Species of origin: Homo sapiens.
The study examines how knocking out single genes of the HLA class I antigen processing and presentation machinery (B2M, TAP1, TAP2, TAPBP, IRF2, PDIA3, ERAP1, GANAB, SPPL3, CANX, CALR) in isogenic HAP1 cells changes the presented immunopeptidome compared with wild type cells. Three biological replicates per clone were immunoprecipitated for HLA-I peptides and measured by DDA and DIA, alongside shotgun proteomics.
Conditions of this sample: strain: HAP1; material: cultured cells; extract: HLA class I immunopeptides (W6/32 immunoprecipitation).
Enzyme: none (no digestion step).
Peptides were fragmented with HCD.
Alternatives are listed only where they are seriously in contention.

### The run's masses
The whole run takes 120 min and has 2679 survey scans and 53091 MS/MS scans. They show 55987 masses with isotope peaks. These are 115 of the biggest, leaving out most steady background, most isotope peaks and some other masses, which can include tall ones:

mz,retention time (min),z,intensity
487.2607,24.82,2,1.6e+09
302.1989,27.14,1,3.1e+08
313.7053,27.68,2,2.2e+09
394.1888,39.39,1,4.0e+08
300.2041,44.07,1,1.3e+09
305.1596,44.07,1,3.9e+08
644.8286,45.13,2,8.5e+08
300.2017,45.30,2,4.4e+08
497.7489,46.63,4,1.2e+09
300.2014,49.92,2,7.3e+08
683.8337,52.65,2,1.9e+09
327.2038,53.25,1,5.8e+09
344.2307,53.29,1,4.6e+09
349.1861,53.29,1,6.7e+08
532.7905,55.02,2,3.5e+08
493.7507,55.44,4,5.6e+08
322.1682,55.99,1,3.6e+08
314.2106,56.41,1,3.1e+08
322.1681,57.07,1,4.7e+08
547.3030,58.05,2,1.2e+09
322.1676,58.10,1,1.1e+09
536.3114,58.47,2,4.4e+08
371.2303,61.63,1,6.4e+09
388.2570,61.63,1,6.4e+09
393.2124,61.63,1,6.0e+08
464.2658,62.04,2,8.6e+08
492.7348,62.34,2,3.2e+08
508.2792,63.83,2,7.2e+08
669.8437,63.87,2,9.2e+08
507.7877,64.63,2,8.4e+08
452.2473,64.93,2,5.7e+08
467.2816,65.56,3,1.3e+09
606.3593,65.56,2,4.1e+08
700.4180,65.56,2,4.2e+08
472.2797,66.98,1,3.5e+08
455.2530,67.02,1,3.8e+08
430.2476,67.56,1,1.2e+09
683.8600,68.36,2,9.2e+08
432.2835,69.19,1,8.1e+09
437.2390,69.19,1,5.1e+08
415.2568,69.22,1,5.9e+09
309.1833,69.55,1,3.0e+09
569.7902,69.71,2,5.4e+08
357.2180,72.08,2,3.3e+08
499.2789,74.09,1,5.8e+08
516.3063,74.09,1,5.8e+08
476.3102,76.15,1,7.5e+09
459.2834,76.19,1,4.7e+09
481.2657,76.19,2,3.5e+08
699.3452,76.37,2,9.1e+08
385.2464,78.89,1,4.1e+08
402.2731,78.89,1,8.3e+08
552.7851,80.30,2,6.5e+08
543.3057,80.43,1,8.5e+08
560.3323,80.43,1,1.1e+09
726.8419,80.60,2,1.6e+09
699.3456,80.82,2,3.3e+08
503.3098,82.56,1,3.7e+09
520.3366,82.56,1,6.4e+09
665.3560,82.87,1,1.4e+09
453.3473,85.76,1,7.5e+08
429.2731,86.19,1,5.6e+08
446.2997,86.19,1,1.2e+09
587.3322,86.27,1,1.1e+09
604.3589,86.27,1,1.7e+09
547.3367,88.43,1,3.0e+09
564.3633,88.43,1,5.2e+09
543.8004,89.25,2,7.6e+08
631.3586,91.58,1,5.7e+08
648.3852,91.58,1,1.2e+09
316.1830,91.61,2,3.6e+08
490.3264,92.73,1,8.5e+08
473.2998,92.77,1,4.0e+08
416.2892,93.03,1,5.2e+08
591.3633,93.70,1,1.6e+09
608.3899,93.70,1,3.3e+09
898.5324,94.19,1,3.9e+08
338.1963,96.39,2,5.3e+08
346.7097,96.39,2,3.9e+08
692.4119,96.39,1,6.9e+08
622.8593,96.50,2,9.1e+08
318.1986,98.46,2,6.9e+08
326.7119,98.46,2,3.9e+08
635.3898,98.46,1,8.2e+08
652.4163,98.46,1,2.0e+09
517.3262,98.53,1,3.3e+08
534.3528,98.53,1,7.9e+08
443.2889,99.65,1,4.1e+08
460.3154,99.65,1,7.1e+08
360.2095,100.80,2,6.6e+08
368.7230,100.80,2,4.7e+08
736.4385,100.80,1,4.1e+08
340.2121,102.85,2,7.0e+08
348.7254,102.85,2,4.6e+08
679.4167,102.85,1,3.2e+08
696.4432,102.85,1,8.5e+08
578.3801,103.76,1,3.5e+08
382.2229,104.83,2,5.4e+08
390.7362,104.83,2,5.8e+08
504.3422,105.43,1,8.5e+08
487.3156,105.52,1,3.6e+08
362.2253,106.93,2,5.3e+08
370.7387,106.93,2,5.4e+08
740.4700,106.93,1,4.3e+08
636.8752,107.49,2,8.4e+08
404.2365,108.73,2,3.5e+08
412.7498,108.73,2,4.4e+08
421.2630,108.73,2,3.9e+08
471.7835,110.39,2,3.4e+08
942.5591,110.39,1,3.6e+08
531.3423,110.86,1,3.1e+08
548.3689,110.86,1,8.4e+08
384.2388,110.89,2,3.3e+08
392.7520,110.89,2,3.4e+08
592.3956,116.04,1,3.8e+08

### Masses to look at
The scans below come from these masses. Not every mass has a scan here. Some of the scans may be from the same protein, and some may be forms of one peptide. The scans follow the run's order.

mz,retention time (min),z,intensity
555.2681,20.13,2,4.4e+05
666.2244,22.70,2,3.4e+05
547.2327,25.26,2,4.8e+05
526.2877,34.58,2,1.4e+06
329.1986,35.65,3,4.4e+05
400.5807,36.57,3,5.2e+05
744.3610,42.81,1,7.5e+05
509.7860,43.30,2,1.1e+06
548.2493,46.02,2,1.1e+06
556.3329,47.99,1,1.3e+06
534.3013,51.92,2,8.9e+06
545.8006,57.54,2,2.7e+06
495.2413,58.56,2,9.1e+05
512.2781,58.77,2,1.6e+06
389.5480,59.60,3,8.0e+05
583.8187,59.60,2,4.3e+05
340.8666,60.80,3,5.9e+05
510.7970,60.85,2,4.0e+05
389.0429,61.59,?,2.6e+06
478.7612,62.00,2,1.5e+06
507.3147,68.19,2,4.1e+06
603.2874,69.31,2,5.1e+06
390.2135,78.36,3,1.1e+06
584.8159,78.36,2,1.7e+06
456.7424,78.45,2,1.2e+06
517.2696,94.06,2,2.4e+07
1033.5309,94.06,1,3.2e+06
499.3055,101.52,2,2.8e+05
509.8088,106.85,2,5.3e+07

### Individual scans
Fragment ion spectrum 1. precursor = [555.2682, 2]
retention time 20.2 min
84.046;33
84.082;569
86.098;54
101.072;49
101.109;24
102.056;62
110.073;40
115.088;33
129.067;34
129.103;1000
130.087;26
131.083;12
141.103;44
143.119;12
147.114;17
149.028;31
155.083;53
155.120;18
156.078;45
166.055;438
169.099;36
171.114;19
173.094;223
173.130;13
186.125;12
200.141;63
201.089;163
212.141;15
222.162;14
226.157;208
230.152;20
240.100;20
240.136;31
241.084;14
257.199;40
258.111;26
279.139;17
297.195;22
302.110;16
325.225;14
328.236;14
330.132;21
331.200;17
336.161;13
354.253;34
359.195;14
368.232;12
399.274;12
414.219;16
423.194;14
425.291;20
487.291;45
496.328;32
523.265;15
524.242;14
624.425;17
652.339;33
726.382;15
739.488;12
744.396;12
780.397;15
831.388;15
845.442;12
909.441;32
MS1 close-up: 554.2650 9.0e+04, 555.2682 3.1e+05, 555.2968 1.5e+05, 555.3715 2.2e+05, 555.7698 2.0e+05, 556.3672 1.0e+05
Hits: {"AEEQKTSGIM(ox)": 0.99}
Protein: Cytochrome c oxidase assembly protein COX14 (COX14, Q96I36)
Marked peaks: 84.046: imm. E-H2O, 84.082: imm. K-NH3, 86.098: imm. L/I, 101.072: imm. Q, 101.109: imm. K, 102.056: imm. E, 166.055: y_1, 173.094: a_2, 201.089: b_2, 279.139: y_2, 330.132: b_3, 336.161: y_3, 359.195: y_4-CH4SO, 423.194: y_4, 523.265: precursor-CH4SO++, 524.242: y_5, 652.339: y_6, 780.397: y_7, 831.388: b_8, 845.442: y_8-CH4SO, 909.441: y_8

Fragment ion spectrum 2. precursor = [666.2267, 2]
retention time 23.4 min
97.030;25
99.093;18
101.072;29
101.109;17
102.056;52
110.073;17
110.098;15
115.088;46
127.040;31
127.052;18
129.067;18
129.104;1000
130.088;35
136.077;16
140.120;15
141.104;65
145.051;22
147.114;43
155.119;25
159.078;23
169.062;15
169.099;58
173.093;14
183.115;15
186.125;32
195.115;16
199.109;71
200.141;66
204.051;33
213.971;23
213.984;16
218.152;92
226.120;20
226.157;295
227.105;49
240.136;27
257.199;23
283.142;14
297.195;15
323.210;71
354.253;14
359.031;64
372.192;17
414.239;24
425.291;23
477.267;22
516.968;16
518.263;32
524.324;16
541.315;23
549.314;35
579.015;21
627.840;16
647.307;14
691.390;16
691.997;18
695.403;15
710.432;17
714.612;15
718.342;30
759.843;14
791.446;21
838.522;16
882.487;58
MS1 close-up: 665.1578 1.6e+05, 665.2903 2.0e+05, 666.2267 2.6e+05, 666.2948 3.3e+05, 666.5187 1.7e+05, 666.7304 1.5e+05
Hits: none found

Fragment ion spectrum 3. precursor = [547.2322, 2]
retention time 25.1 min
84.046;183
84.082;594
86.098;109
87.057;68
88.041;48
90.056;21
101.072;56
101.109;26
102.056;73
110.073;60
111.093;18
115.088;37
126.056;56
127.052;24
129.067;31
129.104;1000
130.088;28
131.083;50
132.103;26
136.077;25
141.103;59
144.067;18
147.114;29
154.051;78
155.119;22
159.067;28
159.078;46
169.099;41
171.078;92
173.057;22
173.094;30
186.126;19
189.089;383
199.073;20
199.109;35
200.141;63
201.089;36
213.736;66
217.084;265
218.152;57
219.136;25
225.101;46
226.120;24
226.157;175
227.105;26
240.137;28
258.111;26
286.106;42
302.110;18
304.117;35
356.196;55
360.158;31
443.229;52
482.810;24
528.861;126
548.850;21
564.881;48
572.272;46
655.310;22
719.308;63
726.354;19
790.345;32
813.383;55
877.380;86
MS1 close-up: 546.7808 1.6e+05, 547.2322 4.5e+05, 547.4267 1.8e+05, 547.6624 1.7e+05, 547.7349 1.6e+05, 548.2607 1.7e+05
Hits: {"SESAM(ox)ESHSL": 0.99}
Protein: Ankyrin repeat domain-containing protein 46 (ANKRD46, Q86W74)
Marked peaks: 84.046: imm. E-H2O, 86.098: imm. L/I, 102.056: imm. E, 110.073: imm. H, 132.103: y_1, 189.089: a_2, 199.073: b_2-H2O, 217.084: b_2, 219.136: y_2, 286.106: b_3-H2O, 304.117: b_3, 356.196: y_3, 360.158: y_6++, 443.229: y_4, 572.272: y_5, 655.310: y_6-CH4SO, 719.308: y_6, 726.354: y_7-CH4SO, 790.345: y_7, 813.383: y_8-CH4SO, 877.380: y_8

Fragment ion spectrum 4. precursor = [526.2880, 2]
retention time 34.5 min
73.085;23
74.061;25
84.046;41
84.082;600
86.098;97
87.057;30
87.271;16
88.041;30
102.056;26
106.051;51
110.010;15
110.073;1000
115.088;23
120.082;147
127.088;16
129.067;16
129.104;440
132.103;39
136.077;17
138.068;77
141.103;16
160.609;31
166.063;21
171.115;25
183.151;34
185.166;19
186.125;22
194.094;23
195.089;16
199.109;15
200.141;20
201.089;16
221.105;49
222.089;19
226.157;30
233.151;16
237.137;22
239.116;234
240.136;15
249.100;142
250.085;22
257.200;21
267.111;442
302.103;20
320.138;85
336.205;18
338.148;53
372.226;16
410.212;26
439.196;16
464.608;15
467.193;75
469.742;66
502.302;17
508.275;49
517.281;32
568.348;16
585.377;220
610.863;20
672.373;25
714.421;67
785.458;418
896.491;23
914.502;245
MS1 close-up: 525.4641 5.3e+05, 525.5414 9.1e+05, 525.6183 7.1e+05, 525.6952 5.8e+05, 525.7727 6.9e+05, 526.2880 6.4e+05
Hits: {"HEAEPVRTL": 0.99}
Protein: Zinc finger and BTB domain-containing protein 38 (ZBTB38, Q8NAP3)
Marked peaks: 74.061: imm. T, 84.046: imm. E-H2O, 86.098: imm. L/I, 102.056: imm. E, 110.073: imm. H, 132.103: y_1, 201.089: internal EA, 233.151: y_2, 239.116: a_2, 249.100: b_2-H2O, 267.111: b_2, 320.138: b_3-H2O, 338.148: b_3, 372.226: y_3-NH3, 410.212: b_7++, 439.196: a_4, 467.193: b_4, 517.281: precursor-H2O++, 568.348: y_5-NH3, 585.377: y_5, 714.421: y_6, 785.458: y_7, 896.491: y_8-H2O, 914.502: y_8

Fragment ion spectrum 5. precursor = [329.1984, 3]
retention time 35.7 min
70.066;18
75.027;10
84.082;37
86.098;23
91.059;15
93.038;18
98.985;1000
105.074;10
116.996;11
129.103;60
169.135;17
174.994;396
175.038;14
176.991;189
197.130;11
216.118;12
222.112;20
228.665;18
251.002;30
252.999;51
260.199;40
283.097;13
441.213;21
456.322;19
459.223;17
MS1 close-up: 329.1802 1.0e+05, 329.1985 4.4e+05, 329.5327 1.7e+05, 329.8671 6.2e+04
Hits: {"KENSAPVKL": 0.90}
Protein: Peripheral plasma membrane protein CASK (CASK, O14936)
Marked peaks: 70.066: imm. P, 84.082: imm. K-NH3, 86.098: imm. L/I, 228.665: y_4++, 260.199: y_2, 441.213: b_4-H2O, 456.322: y_4, 459.223: b_4

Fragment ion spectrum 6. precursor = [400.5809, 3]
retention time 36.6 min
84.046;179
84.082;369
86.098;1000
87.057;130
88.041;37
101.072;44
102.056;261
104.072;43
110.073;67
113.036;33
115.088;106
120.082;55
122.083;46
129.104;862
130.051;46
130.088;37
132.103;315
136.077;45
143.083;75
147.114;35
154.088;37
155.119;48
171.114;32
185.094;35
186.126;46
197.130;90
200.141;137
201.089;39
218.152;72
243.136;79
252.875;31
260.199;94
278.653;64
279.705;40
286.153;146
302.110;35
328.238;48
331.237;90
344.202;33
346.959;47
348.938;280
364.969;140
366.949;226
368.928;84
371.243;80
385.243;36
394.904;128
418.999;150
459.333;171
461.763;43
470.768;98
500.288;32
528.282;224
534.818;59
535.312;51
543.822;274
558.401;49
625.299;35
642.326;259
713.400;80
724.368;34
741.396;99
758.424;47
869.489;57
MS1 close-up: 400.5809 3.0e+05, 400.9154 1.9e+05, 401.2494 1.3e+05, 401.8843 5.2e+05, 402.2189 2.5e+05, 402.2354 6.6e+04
Hits: {"RELENVKAKL": 0.99}
Protein: Uveal autoantigen with coiled-coil domains and ankyrin repeats (UACA, Q9BZF9)
Marked peaks: 84.046: imm. E-H2O, 84.082: imm. K-NH3, 86.098: imm. L/I, 87.057: imm. N, 102.056: imm. E, 132.103: y_1, 260.199: y_2, 279.705: y_5++, 286.153: b_2, 328.238: internal KAK, 331.237: y_3, 371.243: a_3, 394.904: precursor-NH3+++, 459.333: y_4, 461.763: b_8-H2O++, 470.768: b_8++, 500.288: a_4, 528.282: b_4, 534.818: b_9++, 535.312: b_9++ 13C, 558.401: y_5, 625.299: b_5-NH3, 642.326: b_5, 713.400: a_6, 724.368: b_6-NH3, 741.396: b_6, 869.489: b_7

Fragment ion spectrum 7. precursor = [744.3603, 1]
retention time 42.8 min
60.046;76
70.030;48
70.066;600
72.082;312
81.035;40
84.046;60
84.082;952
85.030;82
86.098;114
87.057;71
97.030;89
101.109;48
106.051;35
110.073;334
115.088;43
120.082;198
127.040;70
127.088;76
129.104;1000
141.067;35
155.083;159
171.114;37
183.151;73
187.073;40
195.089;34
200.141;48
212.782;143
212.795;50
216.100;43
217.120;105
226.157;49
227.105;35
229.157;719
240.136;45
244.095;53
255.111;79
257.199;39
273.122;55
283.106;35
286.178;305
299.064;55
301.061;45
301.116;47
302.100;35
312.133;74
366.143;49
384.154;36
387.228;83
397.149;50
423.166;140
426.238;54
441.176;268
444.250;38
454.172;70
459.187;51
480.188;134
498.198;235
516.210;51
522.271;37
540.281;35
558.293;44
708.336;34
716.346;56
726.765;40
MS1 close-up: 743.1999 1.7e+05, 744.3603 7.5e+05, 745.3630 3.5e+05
Hits: {"GEGGGTGPL": 0.99}
Protein: P3 protein (SLC10A3, P09131)
Marked peaks: 70.066: imm. P, 84.046: imm. E-H2O, 86.098: imm. L/I, 187.073: b_2, 216.100: a_3, 229.157: y_2, 244.095: b_3, 273.122: a_4, 283.106: b_4-H2O, 286.178: y_3, 301.116: b_4, 387.228: y_4, 426.238: y_5-H2O, 441.176: b_6-H2O, 444.250: y_5, 459.187: b_6, 498.198: b_7-H2O, 516.210: b_7, 540.281: y_7-H2O, 558.293: y_7

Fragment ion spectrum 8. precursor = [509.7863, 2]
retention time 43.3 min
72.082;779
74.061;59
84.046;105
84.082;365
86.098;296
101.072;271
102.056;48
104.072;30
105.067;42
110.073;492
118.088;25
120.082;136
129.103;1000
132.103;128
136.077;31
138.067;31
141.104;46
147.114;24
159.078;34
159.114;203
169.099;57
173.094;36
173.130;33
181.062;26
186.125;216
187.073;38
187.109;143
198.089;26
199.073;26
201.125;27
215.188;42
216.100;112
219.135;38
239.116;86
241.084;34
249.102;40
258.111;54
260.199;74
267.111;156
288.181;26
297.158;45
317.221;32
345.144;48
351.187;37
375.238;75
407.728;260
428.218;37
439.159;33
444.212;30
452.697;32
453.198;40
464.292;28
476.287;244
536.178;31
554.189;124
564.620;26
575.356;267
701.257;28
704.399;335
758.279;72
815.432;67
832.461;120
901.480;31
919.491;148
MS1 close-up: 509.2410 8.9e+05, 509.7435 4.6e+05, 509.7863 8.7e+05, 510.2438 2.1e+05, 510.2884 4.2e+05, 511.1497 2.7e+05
Hits: {"VSQEVTRSL": 0.99}
Protein: Syntaxin-binding protein 1 (STXBP1, P61764)
Marked peaks: 72.082: imm. V, 74.061: imm. T, 84.046: imm. E-H2O, 86.098: imm. L/I, 101.072: imm. Q, 102.056: imm. E, 132.103: y_1, 159.114: a_2, 169.099: b_2-H2O, 187.109: b_2, 198.089: internal SQ-H2O, 201.125: y_2-H2O, 216.100: internal SQ, 219.135: y_2, 258.111: internal QE, 288.181: y_5++, 297.158: b_3-H2O, 345.144: internal SQE, 375.238: y_3, 407.728: y_7-H2O++, 444.212: b_4, 476.287: y_4, 575.356: y_5, 704.399: y_6, 815.432: y_7-NH3, 832.461: y_7, 901.480: y_8-H2O, 919.491: y_8
Further peaks fit a co-eluting peptide: HEGDDFGKL (2+, m/z 509.24): 260.199: y_2, 267.111: b_2, 317.221: y_3, 439.159: b_4, 464.292: y_4, 554.189: b_5, 701.257: b_6, 758.279: b_7

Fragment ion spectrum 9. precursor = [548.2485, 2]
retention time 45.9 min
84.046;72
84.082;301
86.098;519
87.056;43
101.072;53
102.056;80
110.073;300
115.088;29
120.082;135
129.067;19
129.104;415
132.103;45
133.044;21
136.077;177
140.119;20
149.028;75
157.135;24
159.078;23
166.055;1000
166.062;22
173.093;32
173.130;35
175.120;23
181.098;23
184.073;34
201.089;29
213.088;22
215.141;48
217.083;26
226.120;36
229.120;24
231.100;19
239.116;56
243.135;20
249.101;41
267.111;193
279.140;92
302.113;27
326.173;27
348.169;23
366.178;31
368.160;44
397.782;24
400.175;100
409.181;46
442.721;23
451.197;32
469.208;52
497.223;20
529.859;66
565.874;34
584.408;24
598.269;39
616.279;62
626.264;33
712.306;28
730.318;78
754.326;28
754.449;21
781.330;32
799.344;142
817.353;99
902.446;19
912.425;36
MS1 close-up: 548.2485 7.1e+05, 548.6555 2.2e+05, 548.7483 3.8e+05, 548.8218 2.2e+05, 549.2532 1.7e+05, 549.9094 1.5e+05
Hits: {"HETTFNSIM(ox)": 0.99}
Protein: Actin, cytoplasmic 2 (ACTG1, P63261) (or a close relative)
Marked peaks: 84.046: imm. E-H2O, 86.098: imm. L/I, 87.056: imm. N, 102.056: imm. E, 110.073: imm. H, 120.082: imm. F, 166.055: y_1, 213.088: internal ET-H2O, 215.141: y_2-CH4SO, 231.100: internal ET, 239.116: a_2, 249.101: b_2-H2O, 267.111: b_2, 279.140: y_2, 368.160: b_3, 400.175: b_7-H2O++, 409.181: b_7++, 451.197: b_4-H2O, 469.208: b_4, 598.269: b_5-H2O, 616.279: b_5, 712.306: b_6-H2O, 730.318: b_6, 799.344: b_7-H2O, 817.353: b_7, 912.425: b_8-H2O

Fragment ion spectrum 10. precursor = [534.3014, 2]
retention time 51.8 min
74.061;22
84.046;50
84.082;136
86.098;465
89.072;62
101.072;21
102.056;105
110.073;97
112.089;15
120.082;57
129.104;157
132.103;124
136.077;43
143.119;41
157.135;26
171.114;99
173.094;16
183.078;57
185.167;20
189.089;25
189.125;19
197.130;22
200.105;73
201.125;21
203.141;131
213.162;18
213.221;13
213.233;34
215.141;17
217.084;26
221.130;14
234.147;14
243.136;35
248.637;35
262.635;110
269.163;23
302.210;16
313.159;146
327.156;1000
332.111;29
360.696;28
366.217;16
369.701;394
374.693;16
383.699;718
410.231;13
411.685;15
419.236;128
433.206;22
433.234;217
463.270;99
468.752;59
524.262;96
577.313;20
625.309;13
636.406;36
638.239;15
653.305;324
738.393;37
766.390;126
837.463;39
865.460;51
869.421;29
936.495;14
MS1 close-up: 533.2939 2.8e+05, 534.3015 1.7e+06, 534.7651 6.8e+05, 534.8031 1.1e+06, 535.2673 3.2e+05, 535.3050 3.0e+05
Hits: {"RETHEIVAL": 0.99}
Protein: Cyclin-dependent kinase 5 (CDK5, Q00535)
Marked peaks: 74.061: imm. T, 84.046: imm. E-H2O, 86.098: imm. L/I, 102.056: imm. E, 110.073: imm. H, 112.089: imm. R-NH3, 132.103: y_1, 143.119: internal VA-CO, 171.114: internal VA, 185.167: internal IV-CO, 203.141: y_2, 213.162: internal IV, 215.141: internal EI-CO, 243.136: internal EI, 262.635: b_4++, 302.210: y_3, 327.156: b_5++, 374.693: b_6-H2O++, 383.699: b_6++, 433.234: b_7++, 468.752: b_8++, 524.262: b_4, 625.309: a_5, 653.305: b_5, 738.393: a_6, 766.390: b_6, 837.463: a_7, 865.460: b_7, 936.495: b_8

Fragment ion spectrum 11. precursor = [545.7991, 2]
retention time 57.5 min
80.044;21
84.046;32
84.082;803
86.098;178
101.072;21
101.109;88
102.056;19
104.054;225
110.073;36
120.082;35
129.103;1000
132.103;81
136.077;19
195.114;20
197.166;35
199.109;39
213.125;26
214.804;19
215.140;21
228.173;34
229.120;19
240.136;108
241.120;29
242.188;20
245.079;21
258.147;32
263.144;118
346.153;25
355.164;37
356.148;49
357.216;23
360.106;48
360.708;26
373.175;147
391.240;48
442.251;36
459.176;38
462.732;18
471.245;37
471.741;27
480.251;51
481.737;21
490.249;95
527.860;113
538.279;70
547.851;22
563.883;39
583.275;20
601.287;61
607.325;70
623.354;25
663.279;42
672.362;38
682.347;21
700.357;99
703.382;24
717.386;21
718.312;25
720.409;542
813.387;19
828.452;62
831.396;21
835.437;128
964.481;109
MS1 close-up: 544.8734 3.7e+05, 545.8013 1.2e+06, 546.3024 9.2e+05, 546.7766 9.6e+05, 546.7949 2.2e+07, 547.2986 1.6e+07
Hits: {"KLDEDVKMI": 0.99}
Protein: Nuclear transcription factor Y subunit gamma (NFYC, Q13952)
Marked peaks: 84.046: imm. E-H2O, 84.082: imm. K-NH3, 86.098: imm. L/I, 101.109: a_1, 102.056: imm. E, 104.054: imm. M, 132.103: y_1, 242.188: b_2, 263.144: y_2, 357.216: b_3, 360.106: internal DED, 391.240: y_3, 459.176: internal DEDV, 471.245: b_8-H2O++, 471.741: b_8-NH3++, 480.251: b_8++, 583.275: b_5-H2O, 601.287: b_5, 672.362: a_6, 682.347: b_6-H2O, 700.357: b_6, 828.452: b_7, 831.396: y_7-H2O

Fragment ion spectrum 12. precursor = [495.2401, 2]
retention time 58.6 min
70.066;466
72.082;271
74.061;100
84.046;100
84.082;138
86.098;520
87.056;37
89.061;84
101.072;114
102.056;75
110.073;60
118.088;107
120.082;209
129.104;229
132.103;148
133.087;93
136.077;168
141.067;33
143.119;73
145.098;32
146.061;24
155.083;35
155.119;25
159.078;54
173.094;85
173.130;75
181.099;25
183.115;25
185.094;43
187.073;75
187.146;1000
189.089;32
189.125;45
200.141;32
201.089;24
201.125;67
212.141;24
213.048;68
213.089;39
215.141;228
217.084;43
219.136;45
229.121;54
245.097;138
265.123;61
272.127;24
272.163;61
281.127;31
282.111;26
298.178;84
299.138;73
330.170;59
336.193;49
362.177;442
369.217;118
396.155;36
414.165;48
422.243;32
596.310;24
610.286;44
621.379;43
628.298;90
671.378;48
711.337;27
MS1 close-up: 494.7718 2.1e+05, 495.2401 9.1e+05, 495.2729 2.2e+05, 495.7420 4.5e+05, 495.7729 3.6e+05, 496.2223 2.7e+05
Hits: {"TIDPSNPM(ox)V": 0.99}
Protein: RNA polymerase-associated protein CTR9 homolog (CTR9, Q6PD62)
Marked peaks: 70.066: imm. P, 72.082: imm. V, 74.061: a_1, 86.098: imm. L/I, 87.056: imm. N, 118.088: y_1, 185.094: internal PS, 187.146: a_2, 201.125: y_2-CH4SO, 213.089: internal DP, 215.141: b_2, 229.121: internal ID, 245.097: internal PM(ox), 265.123: y_2, 281.127: internal PSN-H2O, 298.178: y_3-CH4SO, 299.138: internal PSN, 330.170: b_3, 362.177: y_3, 414.165: internal DPSN, 596.310: y_6-CH4SO, 610.286: b_6-H2O, 628.298: b_6, 711.337: y_7-CH4SO

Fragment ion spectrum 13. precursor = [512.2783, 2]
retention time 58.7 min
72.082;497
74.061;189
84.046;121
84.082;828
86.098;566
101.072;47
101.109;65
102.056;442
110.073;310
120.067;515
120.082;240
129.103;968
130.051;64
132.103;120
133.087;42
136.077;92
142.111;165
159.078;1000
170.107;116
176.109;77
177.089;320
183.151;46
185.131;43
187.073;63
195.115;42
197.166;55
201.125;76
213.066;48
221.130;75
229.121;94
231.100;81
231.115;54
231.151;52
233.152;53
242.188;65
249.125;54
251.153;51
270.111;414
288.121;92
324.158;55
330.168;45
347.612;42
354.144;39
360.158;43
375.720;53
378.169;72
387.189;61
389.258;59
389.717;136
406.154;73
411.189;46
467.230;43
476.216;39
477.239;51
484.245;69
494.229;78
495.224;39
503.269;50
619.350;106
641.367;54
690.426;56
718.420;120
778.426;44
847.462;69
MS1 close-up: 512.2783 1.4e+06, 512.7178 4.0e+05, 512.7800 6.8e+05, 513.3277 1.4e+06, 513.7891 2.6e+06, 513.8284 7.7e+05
Hits: {"KLFTEVEGT": 0.99}
Protein: DNA-directed RNA polymerase II subunit RPB7 (POLR2G, P62487)
Marked peaks: 72.082: imm. V, 74.061: imm. T, 84.046: imm. E-H2O, 84.082: imm. K-NH3, 86.098: imm. L/I, 101.109: a_1, 102.056: y_1-H2O, 120.067: y_1, 120.082: imm. F, 159.078: y_2-H2O, 177.089: y_2, 187.073: internal EG, 201.125: internal EV-CO, 221.130: internal FT-CO, 229.121: internal EV, 231.100: internal TE, 231.115: internal FT-H2O, 242.188: b_2, 249.125: internal FT, 288.121: y_3-H2O, 330.168: internal TEV, 360.158: internal FTE-H2O, 378.169: internal FTE, 387.189: y_4-H2O, 389.258: b_3, 477.239: internal FTEV, 503.269: precursor-H2O++, 619.350: b_5, 690.426: a_6, 718.420: b_6, 847.462: b_7

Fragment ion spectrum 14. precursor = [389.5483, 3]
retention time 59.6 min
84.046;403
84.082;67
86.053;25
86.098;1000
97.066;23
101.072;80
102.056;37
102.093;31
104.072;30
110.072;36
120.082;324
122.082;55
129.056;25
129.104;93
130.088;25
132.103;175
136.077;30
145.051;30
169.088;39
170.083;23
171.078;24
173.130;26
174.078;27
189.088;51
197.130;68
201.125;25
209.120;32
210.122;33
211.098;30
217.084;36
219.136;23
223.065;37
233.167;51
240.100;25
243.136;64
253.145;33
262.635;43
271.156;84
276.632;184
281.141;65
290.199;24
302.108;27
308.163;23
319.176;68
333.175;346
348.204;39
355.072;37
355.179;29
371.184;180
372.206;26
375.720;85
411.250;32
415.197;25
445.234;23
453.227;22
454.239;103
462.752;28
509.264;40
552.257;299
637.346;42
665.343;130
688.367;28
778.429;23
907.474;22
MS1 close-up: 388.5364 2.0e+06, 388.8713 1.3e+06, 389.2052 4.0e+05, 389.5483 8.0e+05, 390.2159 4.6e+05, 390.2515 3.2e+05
Hits: {"REEHLLEQL": 0.99}
Protein: Tripartite motif-containing protein 26 (TRIM26, Q12899)
Marked peaks: 84.046: imm. E-H2O, 86.098: imm. L/I, 101.072: imm. Q, 102.056: imm. E, 110.072: imm. H, 132.103: y_1, 243.136: y_2-NH3, 276.632: b_4++, 333.175: b_5++, 415.197: b_3, 445.234: b_7-H2O++, 454.239: b_7++, 509.264: b_8-H2O++, 552.257: b_4, 637.346: a_5, 665.343: b_5, 778.429: b_6, 907.474: b_7

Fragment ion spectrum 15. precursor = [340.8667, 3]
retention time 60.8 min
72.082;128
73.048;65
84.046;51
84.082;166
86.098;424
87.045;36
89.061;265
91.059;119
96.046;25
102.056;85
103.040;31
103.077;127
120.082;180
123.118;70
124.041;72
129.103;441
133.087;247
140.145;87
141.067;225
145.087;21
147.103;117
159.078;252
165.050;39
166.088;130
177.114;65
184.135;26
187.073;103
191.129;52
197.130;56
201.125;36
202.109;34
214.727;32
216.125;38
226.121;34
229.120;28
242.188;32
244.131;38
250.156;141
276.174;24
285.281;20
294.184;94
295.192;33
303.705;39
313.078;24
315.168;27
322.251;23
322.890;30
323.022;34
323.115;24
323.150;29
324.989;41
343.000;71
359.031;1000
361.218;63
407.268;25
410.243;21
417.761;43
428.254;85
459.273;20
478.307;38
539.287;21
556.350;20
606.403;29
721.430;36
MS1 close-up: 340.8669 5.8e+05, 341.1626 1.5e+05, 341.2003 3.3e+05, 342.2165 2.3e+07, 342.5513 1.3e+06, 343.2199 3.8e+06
Hits: {"GEIDKAIKF": 0.99}
Protein: Tetratricopeptide repeat protein 39B (TTC39B, Q5VTQ0)
Marked peaks: 84.046: imm. E-H2O, 84.082: imm. K-NH3, 86.098: imm. L/I, 102.056: imm. E, 120.082: imm. F, 159.078: a_2, 166.088: y_1, 187.073: b_2, 276.174: y_2-H2O, 294.184: y_2, 295.192: y_5-NH3++, 303.705: y_5++, 315.168: internal DKA, 361.218: y_6++, 407.268: y_3, 417.761: y_7++, 428.254: b_8++, 478.307: y_4, 606.403: y_5, 721.430: y_6

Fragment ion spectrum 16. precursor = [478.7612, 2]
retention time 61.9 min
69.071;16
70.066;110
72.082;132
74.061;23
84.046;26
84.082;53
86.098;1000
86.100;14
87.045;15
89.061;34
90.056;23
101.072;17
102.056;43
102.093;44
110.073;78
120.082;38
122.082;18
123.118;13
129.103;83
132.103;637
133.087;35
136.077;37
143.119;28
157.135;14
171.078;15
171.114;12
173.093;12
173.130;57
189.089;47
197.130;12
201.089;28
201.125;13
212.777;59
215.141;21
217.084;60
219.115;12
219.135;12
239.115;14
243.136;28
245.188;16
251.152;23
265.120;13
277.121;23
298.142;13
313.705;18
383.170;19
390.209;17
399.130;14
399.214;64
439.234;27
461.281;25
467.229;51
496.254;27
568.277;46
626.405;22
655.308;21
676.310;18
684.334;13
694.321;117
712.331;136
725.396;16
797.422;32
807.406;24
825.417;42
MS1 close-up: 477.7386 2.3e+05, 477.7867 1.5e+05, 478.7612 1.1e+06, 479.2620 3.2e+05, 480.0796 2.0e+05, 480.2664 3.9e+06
Hits: {"SELHTSGIL": 0.99}
Protein: Epiplakin (EPPK1, P58107)
Marked peaks: 74.061: imm. T, 84.046: imm. E-H2O, 86.098: imm. L/I, 102.056: imm. E, 110.073: imm. H, 132.103: y_1, 143.119: internal GI-CO, 171.114: internal GI, 189.089: a_2, 215.141: internal EL-CO, 217.084: b_2, 239.115: internal HT, 243.136: internal EL, 245.188: y_2, 251.152: internal LH, 383.170: internal HTSG, 439.234: a_4, 467.229: b_4, 568.277: b_5, 655.308: b_6, 684.334: a_7, 694.321: b_7-H2O, 712.331: b_7, 797.422: a_8, 807.406: b_8-H2O, 825.417: b_8

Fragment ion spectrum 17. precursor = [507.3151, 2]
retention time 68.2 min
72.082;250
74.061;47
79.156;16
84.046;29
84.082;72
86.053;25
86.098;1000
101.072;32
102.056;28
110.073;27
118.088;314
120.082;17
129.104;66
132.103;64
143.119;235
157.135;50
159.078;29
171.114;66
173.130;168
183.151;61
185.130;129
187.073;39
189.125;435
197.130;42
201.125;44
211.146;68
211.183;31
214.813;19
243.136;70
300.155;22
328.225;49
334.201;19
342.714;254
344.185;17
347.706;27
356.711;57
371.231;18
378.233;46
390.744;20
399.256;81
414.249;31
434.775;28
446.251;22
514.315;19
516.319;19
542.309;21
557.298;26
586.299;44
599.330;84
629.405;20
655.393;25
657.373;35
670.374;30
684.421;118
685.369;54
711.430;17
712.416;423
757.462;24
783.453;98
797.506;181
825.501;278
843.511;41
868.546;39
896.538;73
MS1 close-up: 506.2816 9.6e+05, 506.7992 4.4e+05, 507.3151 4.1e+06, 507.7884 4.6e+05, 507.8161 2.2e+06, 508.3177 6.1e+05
Hits: {"GISRQGIIAV": 0.99}
Protein: ATP-dependent RNA helicase DHX33 (DHX33, Q9H6R0)
Marked peaks: 72.082: imm. V, 84.046: imm. Q-NH3, 86.098: imm. L/I, 101.072: imm. Q, 118.088: y_1, 143.119: a_2, 157.135: internal IA-CO, 171.114: b_2, 173.130: internal IS-CO, 185.130: internal IA, 189.125: y_2, 201.125: internal IS, 347.706: b_7-H2O++, 356.711: b_7++, 414.249: b_4, 514.315: a_5, 542.309: b_5, 599.330: b_6, 684.421: a_7, 712.416: b_7, 797.506: a_8, 825.501: b_8, 843.511: y_8, 868.546: a_9, 896.538: b_9

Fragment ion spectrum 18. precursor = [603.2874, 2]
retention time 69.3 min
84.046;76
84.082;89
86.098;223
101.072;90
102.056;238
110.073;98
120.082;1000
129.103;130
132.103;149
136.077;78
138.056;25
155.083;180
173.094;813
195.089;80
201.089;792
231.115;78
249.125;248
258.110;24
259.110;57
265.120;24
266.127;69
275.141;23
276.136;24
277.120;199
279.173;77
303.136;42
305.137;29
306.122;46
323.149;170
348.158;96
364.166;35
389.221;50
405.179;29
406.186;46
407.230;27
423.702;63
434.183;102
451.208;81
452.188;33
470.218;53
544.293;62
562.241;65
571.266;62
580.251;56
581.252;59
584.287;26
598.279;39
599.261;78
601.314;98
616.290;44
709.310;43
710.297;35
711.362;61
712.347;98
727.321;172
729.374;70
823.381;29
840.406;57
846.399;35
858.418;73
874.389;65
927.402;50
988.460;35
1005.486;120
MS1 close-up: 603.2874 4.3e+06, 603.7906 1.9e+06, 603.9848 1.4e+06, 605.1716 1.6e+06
Hits: {"AEFEQGHQFL": 0.99}
Protein: Tripartite motif-containing protein 26 (TRIM26, Q12899)
Marked peaks: 84.046: imm. E-H2O, 86.098: imm. L/I, 101.072: imm. Q, 102.056: imm. E, 110.073: imm. H, 120.082: imm. F, 132.103: y_1, 173.094: a_2, 195.089: internal GH, 201.089: b_2, 249.125: internal EF-CO, 258.110: internal EQ, 259.110: internal EF-H2O, 266.127: internal HQ, 276.136: internal QF, 277.120: internal EF, 279.173: y_2, 323.149: internal QGH, 348.158: b_3, 389.221: y_3-H2O, 405.179: internal FEQ, 407.230: y_3, 451.208: internal QGHQ, 452.188: internal EQGH, 470.218: internal GHQF, 544.293: y_4, 584.287: y_5-NH3, 601.314: y_5, 712.347: y_6-NH3, 729.374: y_6, 840.406: y_7-H2O, 858.418: y_7, 927.402: b_8, 988.460: y_8-NH3, 1005.486: y_8

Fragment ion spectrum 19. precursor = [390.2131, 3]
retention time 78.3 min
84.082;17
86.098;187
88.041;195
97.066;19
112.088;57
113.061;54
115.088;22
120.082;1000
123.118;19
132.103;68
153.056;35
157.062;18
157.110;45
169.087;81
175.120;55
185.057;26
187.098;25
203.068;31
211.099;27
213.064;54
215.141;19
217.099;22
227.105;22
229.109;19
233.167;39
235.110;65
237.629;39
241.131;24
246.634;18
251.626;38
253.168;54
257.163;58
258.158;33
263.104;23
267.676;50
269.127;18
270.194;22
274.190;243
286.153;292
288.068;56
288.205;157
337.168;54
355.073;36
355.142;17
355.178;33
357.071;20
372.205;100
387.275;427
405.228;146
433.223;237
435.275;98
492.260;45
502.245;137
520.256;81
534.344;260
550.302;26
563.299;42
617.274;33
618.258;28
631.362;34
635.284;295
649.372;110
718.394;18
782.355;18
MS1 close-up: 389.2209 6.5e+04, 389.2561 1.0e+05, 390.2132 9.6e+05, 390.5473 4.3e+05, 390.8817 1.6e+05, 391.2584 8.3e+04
Hits: {"REFSDFIRV": 0.99}
Protein: Structural maintenance of chromosomes flexible hinge domain-containing protein 1 (SMCHD1, A6NHR9)
Marked peaks: 86.098: imm. L/I, 88.041: imm. D, 112.088: imm. R-NH3, 120.082: imm. F, 185.057: internal SD-H2O, 203.068: internal SD, 217.099: internal FS-H2O, 235.110: internal FS, 251.626: b_4-H2O++, 257.163: y_2-NH3, 258.158: a_2, 263.104: internal DF, 267.676: y_4++, 269.127: b_2-NH3, 270.194: internal IR, 274.190: y_2, 286.153: b_2, 387.275: y_3, 405.228: a_3, 433.223: b_3, 492.260: a_4, 502.245: b_4-H2O, 520.256: b_4, 534.344: y_4, 617.274: b_5-H2O, 618.258: b_5-NH3, 631.362: y_5-H2O, 635.284: b_5, 649.372: y_5, 718.394: y_6-H2O, 782.355: b_6

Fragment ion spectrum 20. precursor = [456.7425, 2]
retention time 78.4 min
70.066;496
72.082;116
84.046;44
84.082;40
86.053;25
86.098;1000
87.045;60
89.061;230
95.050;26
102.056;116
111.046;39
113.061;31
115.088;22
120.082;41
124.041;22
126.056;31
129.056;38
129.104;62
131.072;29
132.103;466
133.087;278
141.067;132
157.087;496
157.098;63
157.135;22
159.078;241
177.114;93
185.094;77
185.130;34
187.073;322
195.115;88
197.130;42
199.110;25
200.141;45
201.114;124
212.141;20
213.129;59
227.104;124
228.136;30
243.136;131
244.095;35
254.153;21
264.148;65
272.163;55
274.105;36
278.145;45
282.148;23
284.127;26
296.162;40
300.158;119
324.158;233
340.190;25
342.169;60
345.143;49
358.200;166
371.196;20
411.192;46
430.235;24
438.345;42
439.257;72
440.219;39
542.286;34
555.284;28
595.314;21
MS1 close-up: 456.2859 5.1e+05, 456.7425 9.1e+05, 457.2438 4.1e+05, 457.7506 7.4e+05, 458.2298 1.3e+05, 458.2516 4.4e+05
Hits: {"GEIASPPEL": 0.99}
Protein: TIR domain-containing adapter molecule 1 (TICAM1, Q8IUC6)
Marked peaks: 70.066: imm. P, 84.046: imm. E-H2O, 86.098: imm. L/I, 102.056: imm. E, 132.103: y_1, 157.098: internal SP-CO, 157.135: internal IA-CO, 159.078: a_2, 185.094: internal SP, 185.130: internal IA, 187.073: b_2, 195.115: internal PP, 199.110: internal PE-CO, 227.104: internal PE, 243.136: y_2-H2O, 272.163: a_3, 282.148: b_3-H2O, 300.158: b_3, 324.158: internal PPE, 340.190: y_3-H2O, 358.200: y_3, 371.196: b_4, 411.192: internal SPPE, 440.219: b_5-H2O, 542.286: y_5, 555.284: b_6, 595.314: y_6-H2O

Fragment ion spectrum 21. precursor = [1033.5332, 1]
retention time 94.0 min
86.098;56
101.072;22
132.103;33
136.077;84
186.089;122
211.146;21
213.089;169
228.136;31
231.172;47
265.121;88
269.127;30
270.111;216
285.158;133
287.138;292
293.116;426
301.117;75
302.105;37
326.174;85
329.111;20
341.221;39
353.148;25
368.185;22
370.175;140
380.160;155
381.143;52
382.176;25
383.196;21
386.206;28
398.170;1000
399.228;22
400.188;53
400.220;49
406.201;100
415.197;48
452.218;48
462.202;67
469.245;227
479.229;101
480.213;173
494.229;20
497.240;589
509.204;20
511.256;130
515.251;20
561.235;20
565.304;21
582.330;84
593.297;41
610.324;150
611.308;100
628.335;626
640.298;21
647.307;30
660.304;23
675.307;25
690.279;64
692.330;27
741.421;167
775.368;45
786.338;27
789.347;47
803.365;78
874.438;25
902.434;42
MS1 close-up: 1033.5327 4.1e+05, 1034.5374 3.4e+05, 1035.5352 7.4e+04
Hits: {"YELPDGQVI": 0.99}
Protein: Actin, cytoplasmic 2 (ACTG1, P63261) (or a close relative)
Marked peaks: 86.098: imm. L/I, 101.072: imm. Q, 132.103: y_1, 136.077: imm. Y, 231.172: y_2, 265.121: a_2, 270.111: internal PDG, 285.158: internal GQV, 293.116: b_2, 301.117: internal DGQ, 326.174: internal LPD, 341.221: y_3-H2O, 383.196: internal LPDG, 398.170: internal PDGQ, 399.228: y_4-NH3, 400.188: internal DGQV, 406.201: b_3, 497.240: internal PDGQV, 610.324: y_6-H2O, 611.308: y_6-NH3, 628.335: y_6, 647.307: a_6, 675.307: b_6, 741.421: y_7, 775.368: a_7, 786.338: b_7-NH3, 803.365: b_7, 874.438: a_8, 902.434: b_8

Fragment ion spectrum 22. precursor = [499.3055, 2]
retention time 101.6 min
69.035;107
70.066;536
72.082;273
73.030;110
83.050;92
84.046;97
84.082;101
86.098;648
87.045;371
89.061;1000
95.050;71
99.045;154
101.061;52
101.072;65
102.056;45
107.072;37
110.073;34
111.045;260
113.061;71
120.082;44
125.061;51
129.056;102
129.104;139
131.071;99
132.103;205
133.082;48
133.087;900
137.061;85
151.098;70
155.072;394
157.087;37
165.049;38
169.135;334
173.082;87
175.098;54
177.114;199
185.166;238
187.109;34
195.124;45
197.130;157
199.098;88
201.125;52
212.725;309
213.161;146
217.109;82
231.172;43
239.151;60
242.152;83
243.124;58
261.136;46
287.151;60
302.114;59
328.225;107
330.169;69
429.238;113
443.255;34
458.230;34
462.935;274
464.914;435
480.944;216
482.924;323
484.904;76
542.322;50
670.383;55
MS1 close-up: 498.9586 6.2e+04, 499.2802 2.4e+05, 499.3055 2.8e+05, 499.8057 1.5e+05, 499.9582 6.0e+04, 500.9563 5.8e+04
Hits: {"LVTDIQPVL": 0.99}
Protein: Structural maintenance of chromosomes flexible hinge domain-containing protein 1 (SMCHD1, A6NHR9)
Marked peaks: 70.066: imm. P, 72.082: imm. V, 84.046: imm. Q-NH3, 86.098: imm. L/I, 101.072: imm. Q, 132.103: y_1, 185.166: a_2, 213.161: b_2, 231.172: y_2, 328.225: y_3, 330.169: internal TDI, 429.238: b_4, 458.230: internal TDIQ, 542.322: b_5, 670.383: b_6

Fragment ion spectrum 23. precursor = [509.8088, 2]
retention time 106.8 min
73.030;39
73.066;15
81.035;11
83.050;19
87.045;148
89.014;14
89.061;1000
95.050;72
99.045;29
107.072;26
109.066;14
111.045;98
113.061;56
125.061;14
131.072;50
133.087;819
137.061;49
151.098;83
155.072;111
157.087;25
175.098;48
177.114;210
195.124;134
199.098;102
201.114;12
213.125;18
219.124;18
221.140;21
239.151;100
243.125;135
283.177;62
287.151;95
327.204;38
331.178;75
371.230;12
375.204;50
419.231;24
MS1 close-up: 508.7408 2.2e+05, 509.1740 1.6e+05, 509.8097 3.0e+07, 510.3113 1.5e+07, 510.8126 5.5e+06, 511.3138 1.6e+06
Hits: no confident match

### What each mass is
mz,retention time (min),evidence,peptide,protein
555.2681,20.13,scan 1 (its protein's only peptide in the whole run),AEEQKTSGIM(ox),COX14 (rests on one peptide)
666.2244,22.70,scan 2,unassigned,-
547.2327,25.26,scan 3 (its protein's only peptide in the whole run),SESAM(ox)ESHSL,ANKRD46 (rests on one peptide)
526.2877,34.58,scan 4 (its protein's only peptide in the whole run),HEAEPVRTL,ZBTB38 (rests on one peptide)
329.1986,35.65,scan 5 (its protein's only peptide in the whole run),KENSAPVKL,CASK (rests on one peptide)
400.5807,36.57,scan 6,RELENVKAKL,UACA
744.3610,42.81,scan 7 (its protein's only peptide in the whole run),GEGGGTGPL,SLC10A3 (rests on one peptide)
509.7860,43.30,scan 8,VSQEVTRSL,STXBP1
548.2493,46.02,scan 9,HETTFNSIM(ox),ACTG1 (or a close relative)
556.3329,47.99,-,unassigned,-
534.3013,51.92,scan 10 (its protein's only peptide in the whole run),RETHEIVAL,CDK5 (rests on one peptide)
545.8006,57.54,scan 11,KLDEDVKMI,NFYC
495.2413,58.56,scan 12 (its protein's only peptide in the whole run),TIDPSNPM(ox)V,CTR9 (rests on one peptide)
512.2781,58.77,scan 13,KLFTEVEGT,POLR2G
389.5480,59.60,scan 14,REEHLLEQL,TRIM26
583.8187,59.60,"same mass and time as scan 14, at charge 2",REEHLLEQL,TRIM26
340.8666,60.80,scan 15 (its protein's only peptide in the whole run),GEIDKAIKF,TTC39B (rests on one peptide)
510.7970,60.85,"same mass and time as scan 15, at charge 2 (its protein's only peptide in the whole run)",GEIDKAIKF,TTC39B (rests on one peptide)
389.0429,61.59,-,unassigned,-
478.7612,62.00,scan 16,SELHTSGIL,EPPK1
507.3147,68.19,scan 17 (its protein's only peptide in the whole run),GISRQGIIAV,DHX33 (rests on one peptide)
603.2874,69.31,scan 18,AEFEQGHQFL,TRIM26
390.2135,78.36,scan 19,REFSDFIRV,SMCHD1
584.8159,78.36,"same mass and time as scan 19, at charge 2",REFSDFIRV,SMCHD1
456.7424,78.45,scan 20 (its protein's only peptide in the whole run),GEIASPPEL,TICAM1 (rests on one peptide)
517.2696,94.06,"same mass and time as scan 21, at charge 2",YELPDGQVI,ACTG1 (or a close relative)
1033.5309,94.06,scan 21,YELPDGQVI,ACTG1 (or a close relative)
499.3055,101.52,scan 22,LVTDIQPVL,SMCHD1
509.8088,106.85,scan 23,"likely an ethoxylated polymer, one of a series with steps of C2H4O",-

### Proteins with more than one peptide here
- Scans 9 and 21: 2 peptides of Actin, cytoplasmic 2 (ACTG1, P63261). These scans cover residues 240-248 and 275-283 of its 375 residues. Each could also come from a close relative.
- Scans 14 and 18: 2 peptides of Tripartite motif-containing protein 26 (TRIM26, Q12899). These scans cover residues 190-199 and 202-210 of its 539 residues.
- Scans 19 and 22: 2 peptides of Structural maintenance of chromosomes flexible hinge domain-containing protein 1 (SMCHD1, A6NHR9). These scans cover residues 857-865 and 1239-1247 of its 2005 residues.